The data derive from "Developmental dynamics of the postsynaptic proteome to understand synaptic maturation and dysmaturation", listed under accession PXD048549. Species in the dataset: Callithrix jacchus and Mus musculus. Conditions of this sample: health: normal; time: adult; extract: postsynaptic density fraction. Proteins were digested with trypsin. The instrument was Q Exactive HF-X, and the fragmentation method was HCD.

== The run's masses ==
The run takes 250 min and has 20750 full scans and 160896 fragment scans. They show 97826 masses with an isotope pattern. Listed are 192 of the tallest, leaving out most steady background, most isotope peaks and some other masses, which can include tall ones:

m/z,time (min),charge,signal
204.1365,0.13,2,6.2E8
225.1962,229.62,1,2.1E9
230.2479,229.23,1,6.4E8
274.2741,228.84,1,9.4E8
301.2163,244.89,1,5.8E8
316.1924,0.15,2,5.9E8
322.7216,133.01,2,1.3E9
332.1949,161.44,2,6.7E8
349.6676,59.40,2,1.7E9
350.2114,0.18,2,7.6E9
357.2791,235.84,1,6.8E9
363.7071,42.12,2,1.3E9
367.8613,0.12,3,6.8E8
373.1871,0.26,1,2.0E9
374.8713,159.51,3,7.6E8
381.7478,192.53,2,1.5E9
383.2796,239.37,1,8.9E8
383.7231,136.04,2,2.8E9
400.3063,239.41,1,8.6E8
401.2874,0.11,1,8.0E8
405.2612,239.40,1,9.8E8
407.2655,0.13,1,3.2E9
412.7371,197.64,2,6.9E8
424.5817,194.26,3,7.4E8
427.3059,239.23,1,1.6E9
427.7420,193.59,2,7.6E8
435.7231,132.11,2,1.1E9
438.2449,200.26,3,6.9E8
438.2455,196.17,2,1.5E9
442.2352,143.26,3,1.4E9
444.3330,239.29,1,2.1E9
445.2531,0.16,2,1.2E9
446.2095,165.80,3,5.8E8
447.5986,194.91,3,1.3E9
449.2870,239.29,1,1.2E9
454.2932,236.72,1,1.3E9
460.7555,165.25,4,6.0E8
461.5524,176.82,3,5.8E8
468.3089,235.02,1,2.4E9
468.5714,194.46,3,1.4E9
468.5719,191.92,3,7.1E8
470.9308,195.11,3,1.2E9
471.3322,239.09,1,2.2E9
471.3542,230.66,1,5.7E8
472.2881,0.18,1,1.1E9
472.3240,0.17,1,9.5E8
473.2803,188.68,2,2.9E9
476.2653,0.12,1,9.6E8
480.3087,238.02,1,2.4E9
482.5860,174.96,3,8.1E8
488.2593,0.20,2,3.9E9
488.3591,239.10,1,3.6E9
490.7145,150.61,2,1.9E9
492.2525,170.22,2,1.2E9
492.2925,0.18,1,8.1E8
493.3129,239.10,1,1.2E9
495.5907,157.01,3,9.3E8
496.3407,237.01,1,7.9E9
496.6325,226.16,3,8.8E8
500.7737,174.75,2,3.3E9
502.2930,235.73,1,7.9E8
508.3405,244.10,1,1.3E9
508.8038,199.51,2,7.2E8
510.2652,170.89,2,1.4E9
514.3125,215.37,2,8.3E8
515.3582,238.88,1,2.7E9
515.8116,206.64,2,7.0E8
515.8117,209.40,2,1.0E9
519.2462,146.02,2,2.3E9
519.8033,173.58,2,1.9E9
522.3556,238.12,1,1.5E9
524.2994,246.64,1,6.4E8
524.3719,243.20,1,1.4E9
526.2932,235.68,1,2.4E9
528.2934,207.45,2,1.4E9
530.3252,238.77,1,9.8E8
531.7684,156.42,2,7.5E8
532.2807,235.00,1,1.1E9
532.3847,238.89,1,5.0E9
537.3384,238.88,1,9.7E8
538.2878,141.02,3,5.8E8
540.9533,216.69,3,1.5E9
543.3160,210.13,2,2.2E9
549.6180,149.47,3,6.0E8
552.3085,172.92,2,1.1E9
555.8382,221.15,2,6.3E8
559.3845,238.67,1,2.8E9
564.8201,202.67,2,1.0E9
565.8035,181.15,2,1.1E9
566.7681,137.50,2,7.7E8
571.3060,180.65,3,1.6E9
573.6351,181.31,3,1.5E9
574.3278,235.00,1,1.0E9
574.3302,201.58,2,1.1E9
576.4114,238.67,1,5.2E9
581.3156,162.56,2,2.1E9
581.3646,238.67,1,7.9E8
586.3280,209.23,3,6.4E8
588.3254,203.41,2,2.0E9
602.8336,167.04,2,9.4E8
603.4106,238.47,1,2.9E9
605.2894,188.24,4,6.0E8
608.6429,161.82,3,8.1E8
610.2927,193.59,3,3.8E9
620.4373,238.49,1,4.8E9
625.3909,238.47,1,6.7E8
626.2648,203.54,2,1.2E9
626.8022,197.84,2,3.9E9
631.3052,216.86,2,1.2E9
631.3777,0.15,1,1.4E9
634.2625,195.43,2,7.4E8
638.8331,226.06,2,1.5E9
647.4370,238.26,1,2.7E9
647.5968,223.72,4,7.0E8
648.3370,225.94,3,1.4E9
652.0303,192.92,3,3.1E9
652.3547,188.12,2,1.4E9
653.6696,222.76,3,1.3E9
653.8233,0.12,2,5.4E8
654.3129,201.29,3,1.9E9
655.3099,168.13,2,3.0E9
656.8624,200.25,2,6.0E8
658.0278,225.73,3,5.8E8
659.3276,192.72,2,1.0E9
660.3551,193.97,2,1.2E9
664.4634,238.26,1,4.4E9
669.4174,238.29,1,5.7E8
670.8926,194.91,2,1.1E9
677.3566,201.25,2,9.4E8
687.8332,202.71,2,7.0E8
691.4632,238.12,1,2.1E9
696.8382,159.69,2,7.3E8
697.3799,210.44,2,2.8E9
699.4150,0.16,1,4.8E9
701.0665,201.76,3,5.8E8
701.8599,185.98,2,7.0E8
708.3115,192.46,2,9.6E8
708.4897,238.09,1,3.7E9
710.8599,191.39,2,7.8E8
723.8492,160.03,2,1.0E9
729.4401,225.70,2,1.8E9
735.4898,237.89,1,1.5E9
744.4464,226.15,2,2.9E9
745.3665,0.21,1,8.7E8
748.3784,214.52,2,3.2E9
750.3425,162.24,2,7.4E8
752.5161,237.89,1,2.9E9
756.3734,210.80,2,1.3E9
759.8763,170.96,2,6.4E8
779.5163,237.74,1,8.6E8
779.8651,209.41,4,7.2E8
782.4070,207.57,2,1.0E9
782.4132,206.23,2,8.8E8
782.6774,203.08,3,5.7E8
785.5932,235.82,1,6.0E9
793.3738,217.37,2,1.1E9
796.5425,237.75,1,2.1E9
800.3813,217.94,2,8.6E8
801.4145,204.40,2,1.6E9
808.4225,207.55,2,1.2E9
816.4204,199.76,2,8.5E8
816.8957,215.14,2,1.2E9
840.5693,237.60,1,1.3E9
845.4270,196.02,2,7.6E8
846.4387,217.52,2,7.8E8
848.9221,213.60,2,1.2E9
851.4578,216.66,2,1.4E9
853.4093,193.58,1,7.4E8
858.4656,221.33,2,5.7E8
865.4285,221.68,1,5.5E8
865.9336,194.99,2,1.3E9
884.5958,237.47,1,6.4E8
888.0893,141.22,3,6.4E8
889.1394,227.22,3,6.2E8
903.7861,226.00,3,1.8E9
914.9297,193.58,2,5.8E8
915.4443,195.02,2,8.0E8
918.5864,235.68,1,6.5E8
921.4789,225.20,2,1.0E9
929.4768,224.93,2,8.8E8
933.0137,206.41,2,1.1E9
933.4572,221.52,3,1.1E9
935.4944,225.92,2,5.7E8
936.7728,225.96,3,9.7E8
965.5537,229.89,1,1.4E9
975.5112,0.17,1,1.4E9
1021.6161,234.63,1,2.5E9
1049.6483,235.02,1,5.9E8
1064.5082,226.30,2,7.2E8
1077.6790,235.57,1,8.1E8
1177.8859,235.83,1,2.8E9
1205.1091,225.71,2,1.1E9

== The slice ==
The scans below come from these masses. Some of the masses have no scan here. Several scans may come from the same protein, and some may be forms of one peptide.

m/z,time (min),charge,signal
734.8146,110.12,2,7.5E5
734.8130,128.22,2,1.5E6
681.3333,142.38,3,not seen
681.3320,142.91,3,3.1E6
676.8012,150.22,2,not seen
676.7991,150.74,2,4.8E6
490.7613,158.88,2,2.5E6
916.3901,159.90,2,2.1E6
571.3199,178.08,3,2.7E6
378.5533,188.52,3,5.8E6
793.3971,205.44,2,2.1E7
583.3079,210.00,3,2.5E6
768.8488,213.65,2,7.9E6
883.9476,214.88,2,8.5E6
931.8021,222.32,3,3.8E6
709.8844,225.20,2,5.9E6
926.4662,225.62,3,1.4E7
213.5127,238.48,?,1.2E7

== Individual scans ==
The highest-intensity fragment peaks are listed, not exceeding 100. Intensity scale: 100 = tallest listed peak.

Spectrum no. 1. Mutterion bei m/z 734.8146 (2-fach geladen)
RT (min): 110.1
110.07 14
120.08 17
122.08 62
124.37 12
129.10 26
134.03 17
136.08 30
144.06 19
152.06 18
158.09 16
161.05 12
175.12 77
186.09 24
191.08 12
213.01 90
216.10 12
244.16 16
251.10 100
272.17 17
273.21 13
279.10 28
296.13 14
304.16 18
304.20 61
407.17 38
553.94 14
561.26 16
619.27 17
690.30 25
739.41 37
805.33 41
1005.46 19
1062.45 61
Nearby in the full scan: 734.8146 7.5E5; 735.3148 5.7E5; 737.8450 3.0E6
Candidates, best first:
1. DYQGSLDEQEER [99%]
Protein: Adducin 3 (ADD3, A0A5F4VV99)
What each peak is: 136.08 -> imm Y, 158.09 -> y1-17, 175.12 -> y1, 186.09 -> internal-QG, 251.10 -> a2, 279.10 -> b2, 304.16 -> y2, 561.26 -> y4, 690.30 -> y5, 805.33 -> y6, 1005.46 -> y8, 1062.45 -> y9

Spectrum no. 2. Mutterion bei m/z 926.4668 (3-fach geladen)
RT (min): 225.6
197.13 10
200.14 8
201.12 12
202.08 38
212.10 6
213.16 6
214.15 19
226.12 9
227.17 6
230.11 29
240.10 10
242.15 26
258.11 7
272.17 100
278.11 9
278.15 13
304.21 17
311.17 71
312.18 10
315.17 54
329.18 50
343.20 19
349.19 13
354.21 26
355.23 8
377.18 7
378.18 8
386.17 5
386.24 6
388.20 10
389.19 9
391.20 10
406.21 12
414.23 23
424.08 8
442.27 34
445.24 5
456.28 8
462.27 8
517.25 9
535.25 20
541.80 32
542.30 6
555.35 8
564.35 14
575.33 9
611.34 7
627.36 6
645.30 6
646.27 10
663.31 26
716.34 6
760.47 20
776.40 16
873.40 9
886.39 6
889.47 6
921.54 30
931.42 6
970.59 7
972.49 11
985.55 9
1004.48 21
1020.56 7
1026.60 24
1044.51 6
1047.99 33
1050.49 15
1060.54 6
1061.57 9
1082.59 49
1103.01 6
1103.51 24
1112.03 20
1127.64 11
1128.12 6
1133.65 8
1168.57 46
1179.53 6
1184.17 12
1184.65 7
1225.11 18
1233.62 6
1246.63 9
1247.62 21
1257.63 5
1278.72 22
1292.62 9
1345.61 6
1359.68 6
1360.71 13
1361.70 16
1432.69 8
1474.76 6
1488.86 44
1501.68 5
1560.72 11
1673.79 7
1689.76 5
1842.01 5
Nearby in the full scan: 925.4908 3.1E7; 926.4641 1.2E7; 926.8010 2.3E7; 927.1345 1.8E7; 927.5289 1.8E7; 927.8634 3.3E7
Candidates, best first:
1. VTQILQSPAFREDLEC(+58.01)LIQEQMK [99%]
Protein: Adducin 3 (ADD3, A0A5F4VV99)
What each peak is: 201.12 -> b2, 278.15 -> y2, 311.17 -> b3-18, 329.18 -> b3, 343.20 -> internal-TQI, 355.23 -> internal-QIL, 386.17 -> internal-QEQ, 388.20 -> y3-18, 389.19 -> y3-17, 406.21 -> y3, 442.27 -> b4, 445.24 -> y7^2, 456.28 -> internal-TQIL, 517.25 -> y4-18, 535.25 -> y4, 555.35 -> b5, 645.30 -> y5-18, 663.31 -> y5, 716.34 -> internal-PAFRED, 776.40 -> y6, 889.47 -> y7, 1004.48 -> y16^2, 1047.99 -> y17^2, 1050.49 -> y8, 1103.01 -> y18-18^2, 1103.51 -> y18-17^2, 1112.03 -> y18^2, 1168.57 -> y19^2, 1179.53 -> y9, 1225.11 -> y20^2, 1292.62 -> y10

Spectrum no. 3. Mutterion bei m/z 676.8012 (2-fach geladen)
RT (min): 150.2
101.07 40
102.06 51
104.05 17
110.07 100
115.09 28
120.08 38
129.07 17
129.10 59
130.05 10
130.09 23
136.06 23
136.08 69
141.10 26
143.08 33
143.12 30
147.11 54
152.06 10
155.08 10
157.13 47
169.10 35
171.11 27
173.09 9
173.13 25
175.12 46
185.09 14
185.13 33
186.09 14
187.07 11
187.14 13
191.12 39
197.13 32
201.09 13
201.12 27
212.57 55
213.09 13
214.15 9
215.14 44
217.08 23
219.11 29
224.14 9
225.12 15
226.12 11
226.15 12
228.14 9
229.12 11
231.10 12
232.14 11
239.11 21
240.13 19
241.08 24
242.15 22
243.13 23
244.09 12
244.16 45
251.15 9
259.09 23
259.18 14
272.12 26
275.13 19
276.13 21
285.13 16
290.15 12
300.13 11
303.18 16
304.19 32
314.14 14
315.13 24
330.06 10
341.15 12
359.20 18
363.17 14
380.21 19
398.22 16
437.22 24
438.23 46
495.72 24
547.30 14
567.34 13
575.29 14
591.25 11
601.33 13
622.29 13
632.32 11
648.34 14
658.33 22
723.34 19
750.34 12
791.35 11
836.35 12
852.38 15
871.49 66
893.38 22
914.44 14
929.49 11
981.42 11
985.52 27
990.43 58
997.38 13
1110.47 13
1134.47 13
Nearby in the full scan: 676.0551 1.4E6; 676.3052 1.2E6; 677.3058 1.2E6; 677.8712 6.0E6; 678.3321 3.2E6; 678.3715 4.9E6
Candidates, best first:
1. AFGSPGGGC(+58.01)ISEGR [90%]
Protein: protein-ribulosamine 3-kinase (FN3K, F6U657)
What each peak is: 102.06 -> imm E, 120.08 -> imm F, 175.12 -> y1, 191.12 -> a2, 219.11 -> b2, 232.14 -> y2, 276.13 -> b3, 363.17 -> b4, 495.72 -> y10^2, 836.35 -> y8, 893.38 -> y9, 990.43 -> y10, 1134.47 -> y12

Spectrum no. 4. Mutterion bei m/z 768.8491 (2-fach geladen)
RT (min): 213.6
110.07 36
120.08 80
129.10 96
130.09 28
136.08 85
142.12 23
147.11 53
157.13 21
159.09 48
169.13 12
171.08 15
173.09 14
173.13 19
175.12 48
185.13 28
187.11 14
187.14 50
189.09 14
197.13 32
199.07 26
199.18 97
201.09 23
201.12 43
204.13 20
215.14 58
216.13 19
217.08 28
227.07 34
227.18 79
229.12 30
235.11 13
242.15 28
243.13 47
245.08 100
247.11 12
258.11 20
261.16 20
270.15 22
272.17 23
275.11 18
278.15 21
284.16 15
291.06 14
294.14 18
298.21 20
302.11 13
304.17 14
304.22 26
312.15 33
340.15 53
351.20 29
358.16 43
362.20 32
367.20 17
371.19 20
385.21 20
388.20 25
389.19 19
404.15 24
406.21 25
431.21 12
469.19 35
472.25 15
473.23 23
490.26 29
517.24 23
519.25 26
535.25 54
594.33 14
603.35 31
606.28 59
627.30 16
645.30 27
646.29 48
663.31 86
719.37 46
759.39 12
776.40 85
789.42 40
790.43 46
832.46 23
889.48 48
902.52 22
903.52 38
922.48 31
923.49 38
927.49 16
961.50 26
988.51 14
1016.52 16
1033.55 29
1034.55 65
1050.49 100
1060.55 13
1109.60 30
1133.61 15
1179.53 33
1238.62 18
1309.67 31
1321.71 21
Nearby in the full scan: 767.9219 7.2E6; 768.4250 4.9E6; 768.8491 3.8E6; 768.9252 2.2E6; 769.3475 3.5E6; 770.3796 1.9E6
Against scan 2, the neutral mass is about 1240.69 Da lighter. The peaks in common include that scan's y2, y3, y4, y5, y6, y7, y8 and y9.
Candidates, best first:
1. EDLEC(+58.01)LIQEQMK [99%]
Protein: Adducin 3 (ADD3, A0A5F4VV99)
What each peak is: 129.10 -> y1-18, 130.09 -> y1-17, 147.11 -> y1, 217.08 -> a2, 227.07 -> b2-18, 245.08 -> b2, 278.15 -> y2, 340.15 -> b3-18, 358.16 -> b3, 371.19 -> internal-IQE, 388.20 -> y3-18, 389.19 -> y3-17, 404.15 -> internal-LEC(+58.01), 406.21 -> y3, 469.19 -> b4-18, 517.24 -> y4-18, 535.25 -> y4, 645.30 -> y5-18, 646.29 -> y5-17, 663.31 -> y5, 776.40 -> y6, 889.48 -> y7, 1050.49 -> y8, 1179.53 -> y9

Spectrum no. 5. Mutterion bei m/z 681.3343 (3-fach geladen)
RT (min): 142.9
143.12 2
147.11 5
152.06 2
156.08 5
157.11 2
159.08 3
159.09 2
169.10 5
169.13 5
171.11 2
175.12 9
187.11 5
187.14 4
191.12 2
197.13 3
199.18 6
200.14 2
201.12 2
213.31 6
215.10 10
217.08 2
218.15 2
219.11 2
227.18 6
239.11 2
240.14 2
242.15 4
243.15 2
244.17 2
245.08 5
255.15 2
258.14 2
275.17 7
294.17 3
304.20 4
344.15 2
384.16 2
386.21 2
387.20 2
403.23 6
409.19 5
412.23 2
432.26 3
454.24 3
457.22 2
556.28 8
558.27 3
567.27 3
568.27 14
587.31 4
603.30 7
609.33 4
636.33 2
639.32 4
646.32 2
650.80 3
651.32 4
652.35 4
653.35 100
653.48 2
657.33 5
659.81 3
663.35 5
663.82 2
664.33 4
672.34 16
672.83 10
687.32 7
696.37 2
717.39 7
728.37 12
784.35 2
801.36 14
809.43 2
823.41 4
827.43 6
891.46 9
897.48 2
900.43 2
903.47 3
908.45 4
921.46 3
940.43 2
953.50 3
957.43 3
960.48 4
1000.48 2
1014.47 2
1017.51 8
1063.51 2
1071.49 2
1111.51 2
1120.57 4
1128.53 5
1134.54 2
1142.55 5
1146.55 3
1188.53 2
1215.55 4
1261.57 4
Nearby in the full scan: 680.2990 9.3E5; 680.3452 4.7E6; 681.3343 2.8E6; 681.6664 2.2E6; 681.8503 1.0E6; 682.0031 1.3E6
Candidates, best first:
1. AFTHTVAVSGGGGVNMGSHQK [99%]
Protein: Adducin 3 (ADD3, A0A5F4VV99)
What each peak is: 147.11 -> y1, 191.12 -> a2, 219.11 -> b2, 258.14 -> y2-17, 275.17 -> y2, 412.23 -> y3, 457.22 -> b4, 556.28 -> y5, 558.27 -> b5, 639.32 -> b6-18, 657.33 -> b6, 687.32 -> y6, 728.37 -> b7, 784.35 -> y7-17, 801.36 -> y7, 809.43 -> b8-18, 827.43 -> b8, 900.43 -> y8, 940.43 -> y9-17, 1014.47 -> y10, 1071.49 -> y11, 1128.53 -> y12, 1142.55 -> b13, 1215.55 -> y13

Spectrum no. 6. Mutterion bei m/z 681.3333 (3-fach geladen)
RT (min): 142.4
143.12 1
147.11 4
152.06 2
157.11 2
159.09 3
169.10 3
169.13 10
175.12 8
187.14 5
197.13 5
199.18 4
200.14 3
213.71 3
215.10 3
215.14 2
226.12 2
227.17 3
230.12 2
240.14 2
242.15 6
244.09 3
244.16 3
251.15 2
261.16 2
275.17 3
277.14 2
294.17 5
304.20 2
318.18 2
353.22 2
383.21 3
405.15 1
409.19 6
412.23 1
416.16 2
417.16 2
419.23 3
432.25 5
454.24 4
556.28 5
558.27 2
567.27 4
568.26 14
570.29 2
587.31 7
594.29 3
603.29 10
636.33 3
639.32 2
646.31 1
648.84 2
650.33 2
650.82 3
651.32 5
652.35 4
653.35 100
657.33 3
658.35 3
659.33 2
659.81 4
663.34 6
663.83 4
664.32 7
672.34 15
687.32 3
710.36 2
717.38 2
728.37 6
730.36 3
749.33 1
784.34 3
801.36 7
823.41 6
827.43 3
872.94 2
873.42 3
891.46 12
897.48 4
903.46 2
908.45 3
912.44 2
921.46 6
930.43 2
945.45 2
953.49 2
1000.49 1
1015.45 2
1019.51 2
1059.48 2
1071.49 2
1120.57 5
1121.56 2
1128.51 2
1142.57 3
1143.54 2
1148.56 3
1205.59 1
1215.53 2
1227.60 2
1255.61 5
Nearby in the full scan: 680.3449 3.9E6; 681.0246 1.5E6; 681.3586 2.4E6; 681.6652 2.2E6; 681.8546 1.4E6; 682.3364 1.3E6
Same precursor as scan 5. Recurring here: scan 5's y2, y3, y5, y6, y7, y11, y12 and y13.
Candidates, best first:
1. AFTHTVAVSGGGGVNMGSHQK [90%]
Protein: Adducin 3 (ADD3, A0A5F4VV99)
What each peak is: 147.11 -> y1, 275.17 -> y2, 412.23 -> y3, 556.28 -> y5, 558.27 -> b5, 639.32 -> b6-18, 657.33 -> b6, 687.32 -> y6, 710.36 -> b7-18, 728.37 -> b7, 784.34 -> y7-17, 801.36 -> y7, 827.43 -> b8, 912.44 -> y19^2, 953.49 -> b10-18, 1071.49 -> y11, 1128.51 -> y12, 1142.57 -> b13, 1215.53 -> y13
Probable co-eluting peptide: AKPVWYAGRDPAAAPATGNK (3+), giving 200.14 -> b2, 261.16 -> y2, 318.18 -> y3, 419.23 -> y4, 587.31 -> y6, 658.35 -> y7, 897.48 -> y10

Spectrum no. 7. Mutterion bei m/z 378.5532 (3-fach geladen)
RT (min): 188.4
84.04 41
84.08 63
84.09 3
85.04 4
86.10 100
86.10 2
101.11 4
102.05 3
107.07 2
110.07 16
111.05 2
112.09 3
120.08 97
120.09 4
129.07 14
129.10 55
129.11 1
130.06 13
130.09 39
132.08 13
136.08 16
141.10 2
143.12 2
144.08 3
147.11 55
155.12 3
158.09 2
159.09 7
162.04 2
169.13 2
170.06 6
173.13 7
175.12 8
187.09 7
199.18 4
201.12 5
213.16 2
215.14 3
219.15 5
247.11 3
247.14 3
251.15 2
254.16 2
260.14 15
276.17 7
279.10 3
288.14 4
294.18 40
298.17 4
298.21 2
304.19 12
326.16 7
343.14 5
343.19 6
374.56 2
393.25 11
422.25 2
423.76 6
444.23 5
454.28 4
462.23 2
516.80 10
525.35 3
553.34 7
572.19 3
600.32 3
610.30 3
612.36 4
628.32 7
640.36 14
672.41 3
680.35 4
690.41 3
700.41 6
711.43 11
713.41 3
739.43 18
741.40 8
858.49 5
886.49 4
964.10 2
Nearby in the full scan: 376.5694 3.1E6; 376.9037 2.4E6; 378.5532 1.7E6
Candidates, best first:
1. TWRPSIVFK [99%]
Protein: Interleukin-1 receptor accessory protein-like 1 (IL1RAPL1, F7IJ18)
What each peak is: 84.08 -> imm K-17, 86.10 -> imm L/I, 101.11 -> imm K, 112.09 -> imm R-17, 120.08 -> imm F, 129.10 -> y1-18, 130.09 -> y1-17, 147.11 -> y1, 159.09 -> imm W, 173.13 -> internal-SI-28, 201.12 -> internal-SI, 213.16 -> internal-IV, 219.15 -> internal-VF-28, 247.14 -> internal-VF, 254.16 -> internal-RP, 260.14 -> a2, 276.17 -> y2-18, 288.14 -> b2, 294.18 -> y2, 298.17 -> internal-PSI, 343.19 -> internal-WR, 393.25 -> y3, 423.76 -> y7^2, 444.23 -> b3, 454.28 -> internal-RPSI, 516.80 -> y8^2, 600.32 -> a5, 610.30 -> b5-18, 628.32 -> b5, 672.41 -> y6-18, 690.41 -> y6, 713.41 -> a6, 741.40 -> b6

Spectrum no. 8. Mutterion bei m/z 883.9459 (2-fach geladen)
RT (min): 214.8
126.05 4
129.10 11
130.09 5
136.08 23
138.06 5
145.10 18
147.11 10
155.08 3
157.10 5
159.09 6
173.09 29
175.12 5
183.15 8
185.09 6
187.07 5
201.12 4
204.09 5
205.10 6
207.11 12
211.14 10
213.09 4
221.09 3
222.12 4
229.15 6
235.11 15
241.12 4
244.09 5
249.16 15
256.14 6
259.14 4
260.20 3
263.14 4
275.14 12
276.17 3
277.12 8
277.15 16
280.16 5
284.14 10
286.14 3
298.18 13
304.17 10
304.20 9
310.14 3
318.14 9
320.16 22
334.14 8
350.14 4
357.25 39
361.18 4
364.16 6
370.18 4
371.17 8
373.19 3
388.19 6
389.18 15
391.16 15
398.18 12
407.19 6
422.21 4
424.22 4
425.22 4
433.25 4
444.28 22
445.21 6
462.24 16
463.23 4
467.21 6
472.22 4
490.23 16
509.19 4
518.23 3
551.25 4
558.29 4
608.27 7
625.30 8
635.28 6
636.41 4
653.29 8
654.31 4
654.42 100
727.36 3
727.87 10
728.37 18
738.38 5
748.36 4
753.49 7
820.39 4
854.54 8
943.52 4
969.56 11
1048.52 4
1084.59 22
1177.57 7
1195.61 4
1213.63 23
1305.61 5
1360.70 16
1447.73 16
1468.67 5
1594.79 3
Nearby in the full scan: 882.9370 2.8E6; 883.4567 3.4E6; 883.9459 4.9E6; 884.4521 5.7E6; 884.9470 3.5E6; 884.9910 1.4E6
Candidates, best first:
1. TAFSFEDDTVPLSPLK [99%]
Protein: Adducin 3 (ADD3, A0A5F4VV99)
What each peak is: 129.10 -> y1-18, 130.09 -> y1-17, 145.10 -> a2, 147.11 -> y1, 155.08 -> b2-18, 157.10 -> internal-SP-28, 173.09 -> b2, 183.15 -> internal-PL-28, 185.09 -> internal-SP, 201.12 -> internal-TV, 207.11 -> internal-FS-28, 211.14 -> internal-PL, 235.11 -> internal-FS, 260.20 -> y2, 277.12 -> internal-FE, 280.16 -> internal-TVP-18, 298.18 -> internal-TVP, 320.16 -> b3, 357.25 -> y3, 389.18 -> b4-18, 407.19 -> b4, 444.28 -> y4, 636.41 -> y6-18, 654.42 -> y6, 753.49 -> y7, 854.54 -> y8, 969.56 -> y9, 1084.59 -> y10, 1195.61 -> y11-18, 1213.63 -> y11, 1305.61 -> b12-18, 1360.70 -> y12, 1447.73 -> y13, 1594.79 -> y14

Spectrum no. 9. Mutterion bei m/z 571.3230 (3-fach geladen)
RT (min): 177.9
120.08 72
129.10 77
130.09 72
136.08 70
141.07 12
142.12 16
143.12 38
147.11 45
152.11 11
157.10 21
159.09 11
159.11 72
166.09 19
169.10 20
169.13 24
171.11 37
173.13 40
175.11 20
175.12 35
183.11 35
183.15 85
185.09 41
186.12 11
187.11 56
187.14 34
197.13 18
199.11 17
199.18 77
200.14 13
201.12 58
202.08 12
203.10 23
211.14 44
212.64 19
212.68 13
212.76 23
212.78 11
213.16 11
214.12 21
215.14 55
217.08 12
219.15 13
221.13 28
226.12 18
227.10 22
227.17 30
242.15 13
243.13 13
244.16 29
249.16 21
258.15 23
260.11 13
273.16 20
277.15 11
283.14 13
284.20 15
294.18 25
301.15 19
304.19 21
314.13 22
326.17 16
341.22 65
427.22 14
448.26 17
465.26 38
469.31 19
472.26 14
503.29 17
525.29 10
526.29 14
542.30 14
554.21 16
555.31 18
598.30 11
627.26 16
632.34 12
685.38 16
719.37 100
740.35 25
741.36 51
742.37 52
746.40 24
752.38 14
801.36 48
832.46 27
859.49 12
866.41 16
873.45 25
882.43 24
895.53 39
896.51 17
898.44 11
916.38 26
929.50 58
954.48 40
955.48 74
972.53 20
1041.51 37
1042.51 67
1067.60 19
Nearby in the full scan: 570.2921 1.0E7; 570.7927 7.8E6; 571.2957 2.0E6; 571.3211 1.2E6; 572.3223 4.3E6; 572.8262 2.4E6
Candidates, best first:
1. TTELTVTAPLTDKPPK [99%]
Protein: Interleukin-1 receptor accessory protein-like 1 (IL1RAPL1, F7IJ18)
What each peak is: 129.10 -> y1-18, 130.09 -> y1-17, 147.11 -> y1, 171.11 -> y3^2, 175.11 -> a2, 185.09 -> b2-18, 203.10 -> b2, 244.16 -> y2, 314.13 -> b3-18, 341.22 -> y3, 427.22 -> b4-18, 448.26 -> y8^2, 469.31 -> y4, 685.38 -> y6, 746.40 -> b7, 895.53 -> y8, 1067.60 -> y10

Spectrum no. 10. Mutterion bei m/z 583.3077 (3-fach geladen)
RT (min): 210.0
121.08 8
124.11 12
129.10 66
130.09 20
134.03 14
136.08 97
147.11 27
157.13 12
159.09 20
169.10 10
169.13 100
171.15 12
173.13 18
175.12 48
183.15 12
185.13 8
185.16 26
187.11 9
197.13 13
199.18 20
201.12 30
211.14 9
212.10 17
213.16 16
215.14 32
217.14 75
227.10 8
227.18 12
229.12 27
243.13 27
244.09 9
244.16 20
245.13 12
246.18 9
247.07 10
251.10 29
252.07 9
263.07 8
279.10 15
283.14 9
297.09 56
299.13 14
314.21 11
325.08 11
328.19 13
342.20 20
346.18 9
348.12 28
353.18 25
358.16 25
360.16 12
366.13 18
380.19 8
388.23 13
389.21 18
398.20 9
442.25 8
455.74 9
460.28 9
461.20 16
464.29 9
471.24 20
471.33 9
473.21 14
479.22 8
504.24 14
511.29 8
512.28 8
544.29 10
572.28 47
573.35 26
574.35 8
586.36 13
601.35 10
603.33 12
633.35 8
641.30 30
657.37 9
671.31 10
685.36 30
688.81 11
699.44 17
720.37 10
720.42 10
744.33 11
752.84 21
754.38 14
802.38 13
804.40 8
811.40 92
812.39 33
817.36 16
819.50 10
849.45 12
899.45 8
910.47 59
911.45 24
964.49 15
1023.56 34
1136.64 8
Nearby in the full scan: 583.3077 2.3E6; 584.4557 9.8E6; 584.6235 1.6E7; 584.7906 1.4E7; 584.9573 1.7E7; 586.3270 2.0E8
Candidates, best first:
1. RNDSVIVDTFHGLFK [90%]
Protein: Ubiquitin carboxyl-terminal hydrolase (USP11, F7IS60) (or a close relative)
What each peak is: 129.10 -> y1-18, 130.09 -> y1-17, 147.11 -> y1, 464.29 -> y4, 473.21 -> b4, 544.29 -> a5, 572.28 -> b5, 657.37 -> a6, 685.36 -> b6, 899.45 -> b8, 964.49 -> y8

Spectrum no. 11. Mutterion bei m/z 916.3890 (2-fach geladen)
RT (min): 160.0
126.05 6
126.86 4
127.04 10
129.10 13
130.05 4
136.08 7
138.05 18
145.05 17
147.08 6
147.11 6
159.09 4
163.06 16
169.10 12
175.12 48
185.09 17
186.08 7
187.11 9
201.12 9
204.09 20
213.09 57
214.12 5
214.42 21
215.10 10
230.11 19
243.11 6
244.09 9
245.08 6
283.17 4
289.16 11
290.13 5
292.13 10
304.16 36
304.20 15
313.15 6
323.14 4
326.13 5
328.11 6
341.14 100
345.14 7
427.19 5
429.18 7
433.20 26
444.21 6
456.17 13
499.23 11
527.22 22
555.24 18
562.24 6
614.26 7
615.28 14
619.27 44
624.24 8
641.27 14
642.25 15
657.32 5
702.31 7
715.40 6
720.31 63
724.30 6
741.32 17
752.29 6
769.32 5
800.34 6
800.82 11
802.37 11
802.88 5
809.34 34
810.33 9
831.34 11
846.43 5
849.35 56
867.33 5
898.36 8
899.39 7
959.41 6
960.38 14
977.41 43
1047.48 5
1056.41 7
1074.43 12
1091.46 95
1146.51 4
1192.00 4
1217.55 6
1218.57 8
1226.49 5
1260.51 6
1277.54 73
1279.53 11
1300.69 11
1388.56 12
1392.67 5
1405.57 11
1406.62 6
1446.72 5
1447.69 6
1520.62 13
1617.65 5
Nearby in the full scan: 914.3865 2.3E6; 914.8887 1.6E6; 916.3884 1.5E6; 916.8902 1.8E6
Candidates, best first:
1. VDPDQWNQETGEEER [99%]
Protein: Interleukin-1 receptor accessory protein-like 1 (IL1RAPL1, F7IJ18)
What each peak is: 159.09 -> imm W, 175.12 -> y1, 185.09 -> internal-DP-28, 187.11 -> a2, 213.09 -> internal-DP, 215.10 -> b2, 243.11 -> internal-NQ, 244.09 -> internal-DQ, 304.16 -> y2, 328.11 -> internal-DPD, 341.14 -> internal-PDQ, 433.20 -> y3, 456.17 -> internal-DPDQ, 527.22 -> internal-PDQW, 555.24 -> b5, 562.24 -> y4, 619.27 -> y5, 641.27 -> internal-PDQWN, 702.31 -> y6-18, 720.31 -> y6, 741.32 -> b6, 769.32 -> internal-PDQWNQ, 800.34 -> y13-18^2, 800.82 -> y13-17^2, 809.34 -> y13^2, 849.35 -> y7, 959.41 -> y8-18, 960.38 -> y8-17, 977.41 -> y8, 1074.43 -> y9-17, 1091.46 -> y9, 1260.51 -> y10-17, 1277.54 -> y10, 1388.56 -> y11-17, 1520.62 -> y12

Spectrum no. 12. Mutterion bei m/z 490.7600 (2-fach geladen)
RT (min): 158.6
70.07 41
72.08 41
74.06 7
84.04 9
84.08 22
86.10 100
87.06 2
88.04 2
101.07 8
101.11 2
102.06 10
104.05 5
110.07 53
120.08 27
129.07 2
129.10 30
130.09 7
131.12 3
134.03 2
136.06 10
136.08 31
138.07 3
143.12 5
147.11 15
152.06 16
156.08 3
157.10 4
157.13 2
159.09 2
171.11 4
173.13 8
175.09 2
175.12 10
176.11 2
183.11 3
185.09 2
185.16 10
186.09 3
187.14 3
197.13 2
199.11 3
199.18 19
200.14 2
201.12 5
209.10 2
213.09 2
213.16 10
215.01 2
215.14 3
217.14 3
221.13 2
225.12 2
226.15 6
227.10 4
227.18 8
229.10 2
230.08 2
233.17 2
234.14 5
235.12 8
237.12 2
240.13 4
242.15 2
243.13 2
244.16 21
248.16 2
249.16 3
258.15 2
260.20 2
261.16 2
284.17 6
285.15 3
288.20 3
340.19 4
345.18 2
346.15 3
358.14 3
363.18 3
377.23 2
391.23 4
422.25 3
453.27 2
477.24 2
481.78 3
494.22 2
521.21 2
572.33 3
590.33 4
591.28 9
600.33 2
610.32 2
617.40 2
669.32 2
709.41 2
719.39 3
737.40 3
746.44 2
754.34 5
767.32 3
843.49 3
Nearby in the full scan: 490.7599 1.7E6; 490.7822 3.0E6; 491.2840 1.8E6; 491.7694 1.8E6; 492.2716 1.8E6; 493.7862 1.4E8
Candidates, best first:
1. LLYPMESK [99%]
Protein: Interleukin-1 receptor accessory protein-like 1 (IL1RAPL1, F7IJ18)
What each peak is: 70.07 -> imm P, 84.04 -> imm E-18, 84.08 -> imm K-17, 86.10 -> imm L/I, 101.11 -> imm K, 102.06 -> imm E, 104.05 -> imm M, 129.10 -> y1-18, 130.09 -> y1-17, 136.08 -> imm Y, 147.11 -> y1, 199.18 -> a2, 227.18 -> b2, 234.14 -> y2, 345.18 -> y3-18, 358.14 -> internal-PME, 363.18 -> y3, 494.22 -> y4, 521.21 -> internal-YPME, 591.28 -> y5, 754.34 -> y6

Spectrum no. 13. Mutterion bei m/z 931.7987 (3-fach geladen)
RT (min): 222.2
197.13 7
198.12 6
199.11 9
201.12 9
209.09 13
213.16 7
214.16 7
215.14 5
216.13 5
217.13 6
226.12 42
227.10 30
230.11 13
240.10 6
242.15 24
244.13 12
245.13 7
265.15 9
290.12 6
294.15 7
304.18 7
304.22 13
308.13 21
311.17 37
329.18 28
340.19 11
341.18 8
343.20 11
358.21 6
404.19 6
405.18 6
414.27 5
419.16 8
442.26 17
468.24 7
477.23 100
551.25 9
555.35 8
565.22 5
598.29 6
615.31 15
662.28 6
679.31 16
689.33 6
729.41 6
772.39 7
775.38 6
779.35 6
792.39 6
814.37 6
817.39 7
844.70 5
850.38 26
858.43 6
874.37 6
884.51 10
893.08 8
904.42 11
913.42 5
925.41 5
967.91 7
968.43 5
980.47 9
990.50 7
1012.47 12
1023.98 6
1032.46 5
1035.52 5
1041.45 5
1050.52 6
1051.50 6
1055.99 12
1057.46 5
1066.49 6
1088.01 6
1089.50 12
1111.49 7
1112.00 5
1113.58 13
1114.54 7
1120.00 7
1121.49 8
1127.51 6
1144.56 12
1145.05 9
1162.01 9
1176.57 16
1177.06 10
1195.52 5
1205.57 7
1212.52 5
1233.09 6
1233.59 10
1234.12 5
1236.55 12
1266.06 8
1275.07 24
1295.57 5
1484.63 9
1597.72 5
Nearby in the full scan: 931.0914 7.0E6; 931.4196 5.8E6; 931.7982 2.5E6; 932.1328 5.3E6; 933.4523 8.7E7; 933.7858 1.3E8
Against scan 2, this peptide measures about 16.00 Da heavier. Shared peaks include that scan's b2, b3, b4 and b5. Shifted by that mass: that scan's y2 to 294.15, y4 to 551.25, y5 to 679.31, y6 to 792.39, y8 to 1066.49.
Candidates, best first:
1. VTQILQSPAFREDLEC(+58.01)LIQEQM(+15.99)K [99%]
Protein: Adducin 3 (ADD3, A0A5F4VV99)
What each peak is: 201.12 -> b2, 294.15 -> y2, 311.17 -> b3-18, 329.18 -> b3, 343.20 -> internal-TQI, 404.19 -> y3-18, 405.18 -> y3-17, 414.27 -> a4, 442.26 -> b4, 551.25 -> y4, 555.35 -> b5, 615.31 -> y5-64, 662.28 -> y5-17, 679.31 -> y5, 792.39 -> y6, 1012.47 -> y16^2, 1055.99 -> y17^2, 1066.49 -> y8, 1111.49 -> y18-17^2, 1113.58 -> b19-17^2, 1120.00 -> y18^2, 1144.56 -> y19-64^2, 1176.57 -> y19^2, 1195.52 -> y9, 1233.09 -> y20^2, 1233.59 -> y20^2+i

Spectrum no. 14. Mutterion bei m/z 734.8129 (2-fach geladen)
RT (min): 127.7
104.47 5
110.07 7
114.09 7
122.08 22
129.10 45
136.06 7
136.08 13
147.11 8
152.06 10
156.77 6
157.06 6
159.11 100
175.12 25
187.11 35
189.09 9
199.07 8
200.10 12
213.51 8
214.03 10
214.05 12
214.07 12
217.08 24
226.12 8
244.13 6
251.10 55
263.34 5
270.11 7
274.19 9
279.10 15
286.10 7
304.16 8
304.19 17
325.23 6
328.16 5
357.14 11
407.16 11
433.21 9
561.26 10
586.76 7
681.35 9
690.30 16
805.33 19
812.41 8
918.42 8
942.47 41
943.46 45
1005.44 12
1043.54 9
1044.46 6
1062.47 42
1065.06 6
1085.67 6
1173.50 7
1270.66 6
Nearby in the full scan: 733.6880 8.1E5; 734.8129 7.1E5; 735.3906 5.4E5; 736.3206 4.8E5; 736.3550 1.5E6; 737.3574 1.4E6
Same precursor as scan 1, but 18 min later. The peaks in common include scan 1's b2, y1, y2, y4, y5, y6, y8 and y9.
Candidates, best first:
1. DYQGSLDEQEER [99%]
Protein: Adducin 3 (ADD3, A0A5F4VV99)
What each peak is: 136.08 -> imm Y, 175.12 -> y1, 251.10 -> a2, 279.10 -> b2, 304.16 -> y2, 407.16 -> b3, 433.21 -> y3, 561.26 -> y4, 586.76 -> y10-18^2, 690.30 -> y5, 805.33 -> y6, 918.42 -> y7, 1005.44 -> y8, 1044.46 -> y9-18, 1062.47 -> y9, 1173.50 -> y10-17

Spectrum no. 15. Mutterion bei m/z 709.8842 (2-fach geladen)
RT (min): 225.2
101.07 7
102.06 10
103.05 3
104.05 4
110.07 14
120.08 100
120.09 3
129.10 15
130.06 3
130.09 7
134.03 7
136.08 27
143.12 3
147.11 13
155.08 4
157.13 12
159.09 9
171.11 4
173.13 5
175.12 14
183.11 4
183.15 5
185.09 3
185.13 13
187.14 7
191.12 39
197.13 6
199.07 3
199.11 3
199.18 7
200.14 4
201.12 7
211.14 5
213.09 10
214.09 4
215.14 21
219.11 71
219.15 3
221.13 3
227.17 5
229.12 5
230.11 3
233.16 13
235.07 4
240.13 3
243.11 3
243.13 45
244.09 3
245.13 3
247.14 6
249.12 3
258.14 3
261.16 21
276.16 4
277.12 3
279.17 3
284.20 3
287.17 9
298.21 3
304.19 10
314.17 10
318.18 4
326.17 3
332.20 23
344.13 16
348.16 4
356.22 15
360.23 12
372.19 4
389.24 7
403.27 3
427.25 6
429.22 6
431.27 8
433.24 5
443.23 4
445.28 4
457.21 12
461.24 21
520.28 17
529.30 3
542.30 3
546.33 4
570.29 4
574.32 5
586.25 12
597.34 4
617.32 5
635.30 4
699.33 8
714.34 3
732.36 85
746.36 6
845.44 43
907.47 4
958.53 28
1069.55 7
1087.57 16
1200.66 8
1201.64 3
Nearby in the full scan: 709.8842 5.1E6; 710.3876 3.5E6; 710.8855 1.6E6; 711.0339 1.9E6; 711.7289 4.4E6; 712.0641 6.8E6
Candidates, best first:
1. FALEILPDMLEK [99%]
Protein: Interleukin-1 receptor accessory protein-like 1 (IL1RAPL1, F7IJ18)
What each peak is: 102.06 -> imm E, 104.05 -> imm M, 120.08 -> imm F, 129.10 -> y1-18, 130.09 -> y1-17, 147.11 -> y1, 157.13 -> internal-AL-28, 183.15 -> internal-LP-28, 185.09 -> internal-PD-28, 185.13 -> internal-AL, 191.12 -> a2, 199.18 -> internal-IL-28, 211.14 -> internal-LP, 213.09 -> internal-PD, 215.14 -> internal-LE-28, 219.11 -> b2, 227.17 -> internal-IL, 243.13 -> internal-LE, 245.13 -> internal-ML, 258.14 -> y2-18, 276.16 -> y2, 314.17 -> internal-ALE, 326.17 -> internal-LPD, 332.20 -> b3, 344.13 -> internal-PDM, 356.22 -> internal-LEI, 389.24 -> y3, 427.25 -> internal-ALEI, 433.24 -> a4, 443.23 -> b4-18, 457.21 -> internal-LPDM, 461.24 -> b4, 520.28 -> y4, 546.33 -> a5, 574.32 -> b5, 586.25 -> internal-PDMLE, 635.30 -> y5, 714.34 -> y6-18, 732.36 -> y6, 845.44 -> y7, 958.53 -> y8, 1069.55 -> y9-18, 1087.57 -> y9, 1200.66 -> y10

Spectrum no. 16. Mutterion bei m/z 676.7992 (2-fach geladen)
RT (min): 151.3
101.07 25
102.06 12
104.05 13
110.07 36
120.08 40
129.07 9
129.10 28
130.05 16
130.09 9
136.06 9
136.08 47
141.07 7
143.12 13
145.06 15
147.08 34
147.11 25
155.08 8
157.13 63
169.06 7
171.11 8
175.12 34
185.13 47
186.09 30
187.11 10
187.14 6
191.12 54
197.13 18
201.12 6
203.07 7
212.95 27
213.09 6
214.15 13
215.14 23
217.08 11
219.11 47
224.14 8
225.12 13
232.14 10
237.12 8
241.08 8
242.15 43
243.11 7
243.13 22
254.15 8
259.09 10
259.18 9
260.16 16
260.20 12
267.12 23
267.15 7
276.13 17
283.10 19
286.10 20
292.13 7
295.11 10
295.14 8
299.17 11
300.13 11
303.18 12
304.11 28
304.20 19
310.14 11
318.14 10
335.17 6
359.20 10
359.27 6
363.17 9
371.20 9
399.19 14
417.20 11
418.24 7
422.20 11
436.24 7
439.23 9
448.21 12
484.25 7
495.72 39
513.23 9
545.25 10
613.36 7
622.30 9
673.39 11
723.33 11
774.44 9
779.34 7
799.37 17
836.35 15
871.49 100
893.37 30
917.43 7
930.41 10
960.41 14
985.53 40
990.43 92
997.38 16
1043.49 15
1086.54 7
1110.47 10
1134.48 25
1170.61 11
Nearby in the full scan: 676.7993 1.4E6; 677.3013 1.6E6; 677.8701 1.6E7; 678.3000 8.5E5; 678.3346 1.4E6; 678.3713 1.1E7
Same precursor as scan 3. The peaks in common include scan 3's b4, y1, y2, y8, y9, y10, y10^2 and y12.
Candidates, best first:
1. AFGSPGGGC(+58.01)ISEGR [99%]
Protein: protein-ribulosamine 3-kinase (FN3K, F6U657)
What each peak is: 102.06 -> imm E, 120.08 -> imm F, 175.12 -> y1, 191.12 -> a2, 219.11 -> b2, 232.14 -> y2, 276.13 -> b3, 292.13 -> internal-FGS, 335.17 -> a4, 363.17 -> b4, 448.21 -> y4, 495.72 -> y10^2, 779.34 -> y7, 836.35 -> y8, 893.37 -> y9, 990.43 -> y10, 1134.48 -> y12

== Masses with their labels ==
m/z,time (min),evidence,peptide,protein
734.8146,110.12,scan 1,DYQGSLDEQEER,ADD3
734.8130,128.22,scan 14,DYQGSLDEQEER,ADD3
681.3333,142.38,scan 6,AFTHTVAVSGGGGVNMGSHQK,ADD3
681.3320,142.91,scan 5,AFTHTVAVSGGGGVNMGSHQK,ADD3
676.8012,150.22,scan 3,AFGSPGGGC(+58.01)ISEGR,FN3K
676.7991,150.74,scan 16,AFGSPGGGC(+58.01)ISEGR,FN3K
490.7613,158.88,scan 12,LLYPMESK,IL1RAPL1
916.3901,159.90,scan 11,VDPDQWNQETGEEER,IL1RAPL1
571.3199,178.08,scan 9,TTELTVTAPLTDKPPK,IL1RAPL1
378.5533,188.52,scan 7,TWRPSIVFK,IL1RAPL1
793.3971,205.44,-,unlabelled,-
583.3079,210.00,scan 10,RNDSVIVDTFHGLFK,USP11 (or a close relative)
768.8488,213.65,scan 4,EDLEC(+58.01)LIQEQMK,ADD3
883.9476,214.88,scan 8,TAFSFEDDTVPLSPLK,ADD3
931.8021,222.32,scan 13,VTQILQSPAFREDLEC(+58.01)LIQEQM(+15.99)K,ADD3
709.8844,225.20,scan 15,FALEILPDMLEK,IL1RAPL1
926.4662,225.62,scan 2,VTQILQSPAFREDLEC(+58.01)LIQEQMK,ADD3
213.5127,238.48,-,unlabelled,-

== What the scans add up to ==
- Scans 1, 2, 4, 5, 6, 8, 13 and 14: 5 peptides of Adducin 3 (ADD3, A0A5F4VV99). These scans cover residues 58-80, 264-275, 343-363 and 411-426 of its 689 residues.
- Scans 7, 9, 11, 12 and 15: 5 peptides of Interleukin-1 receptor accessory protein-like 1 (IL1RAPL1, F7IJ18). These scans cover residues 189-197, 228-251 and 414-440 of its 696 residues.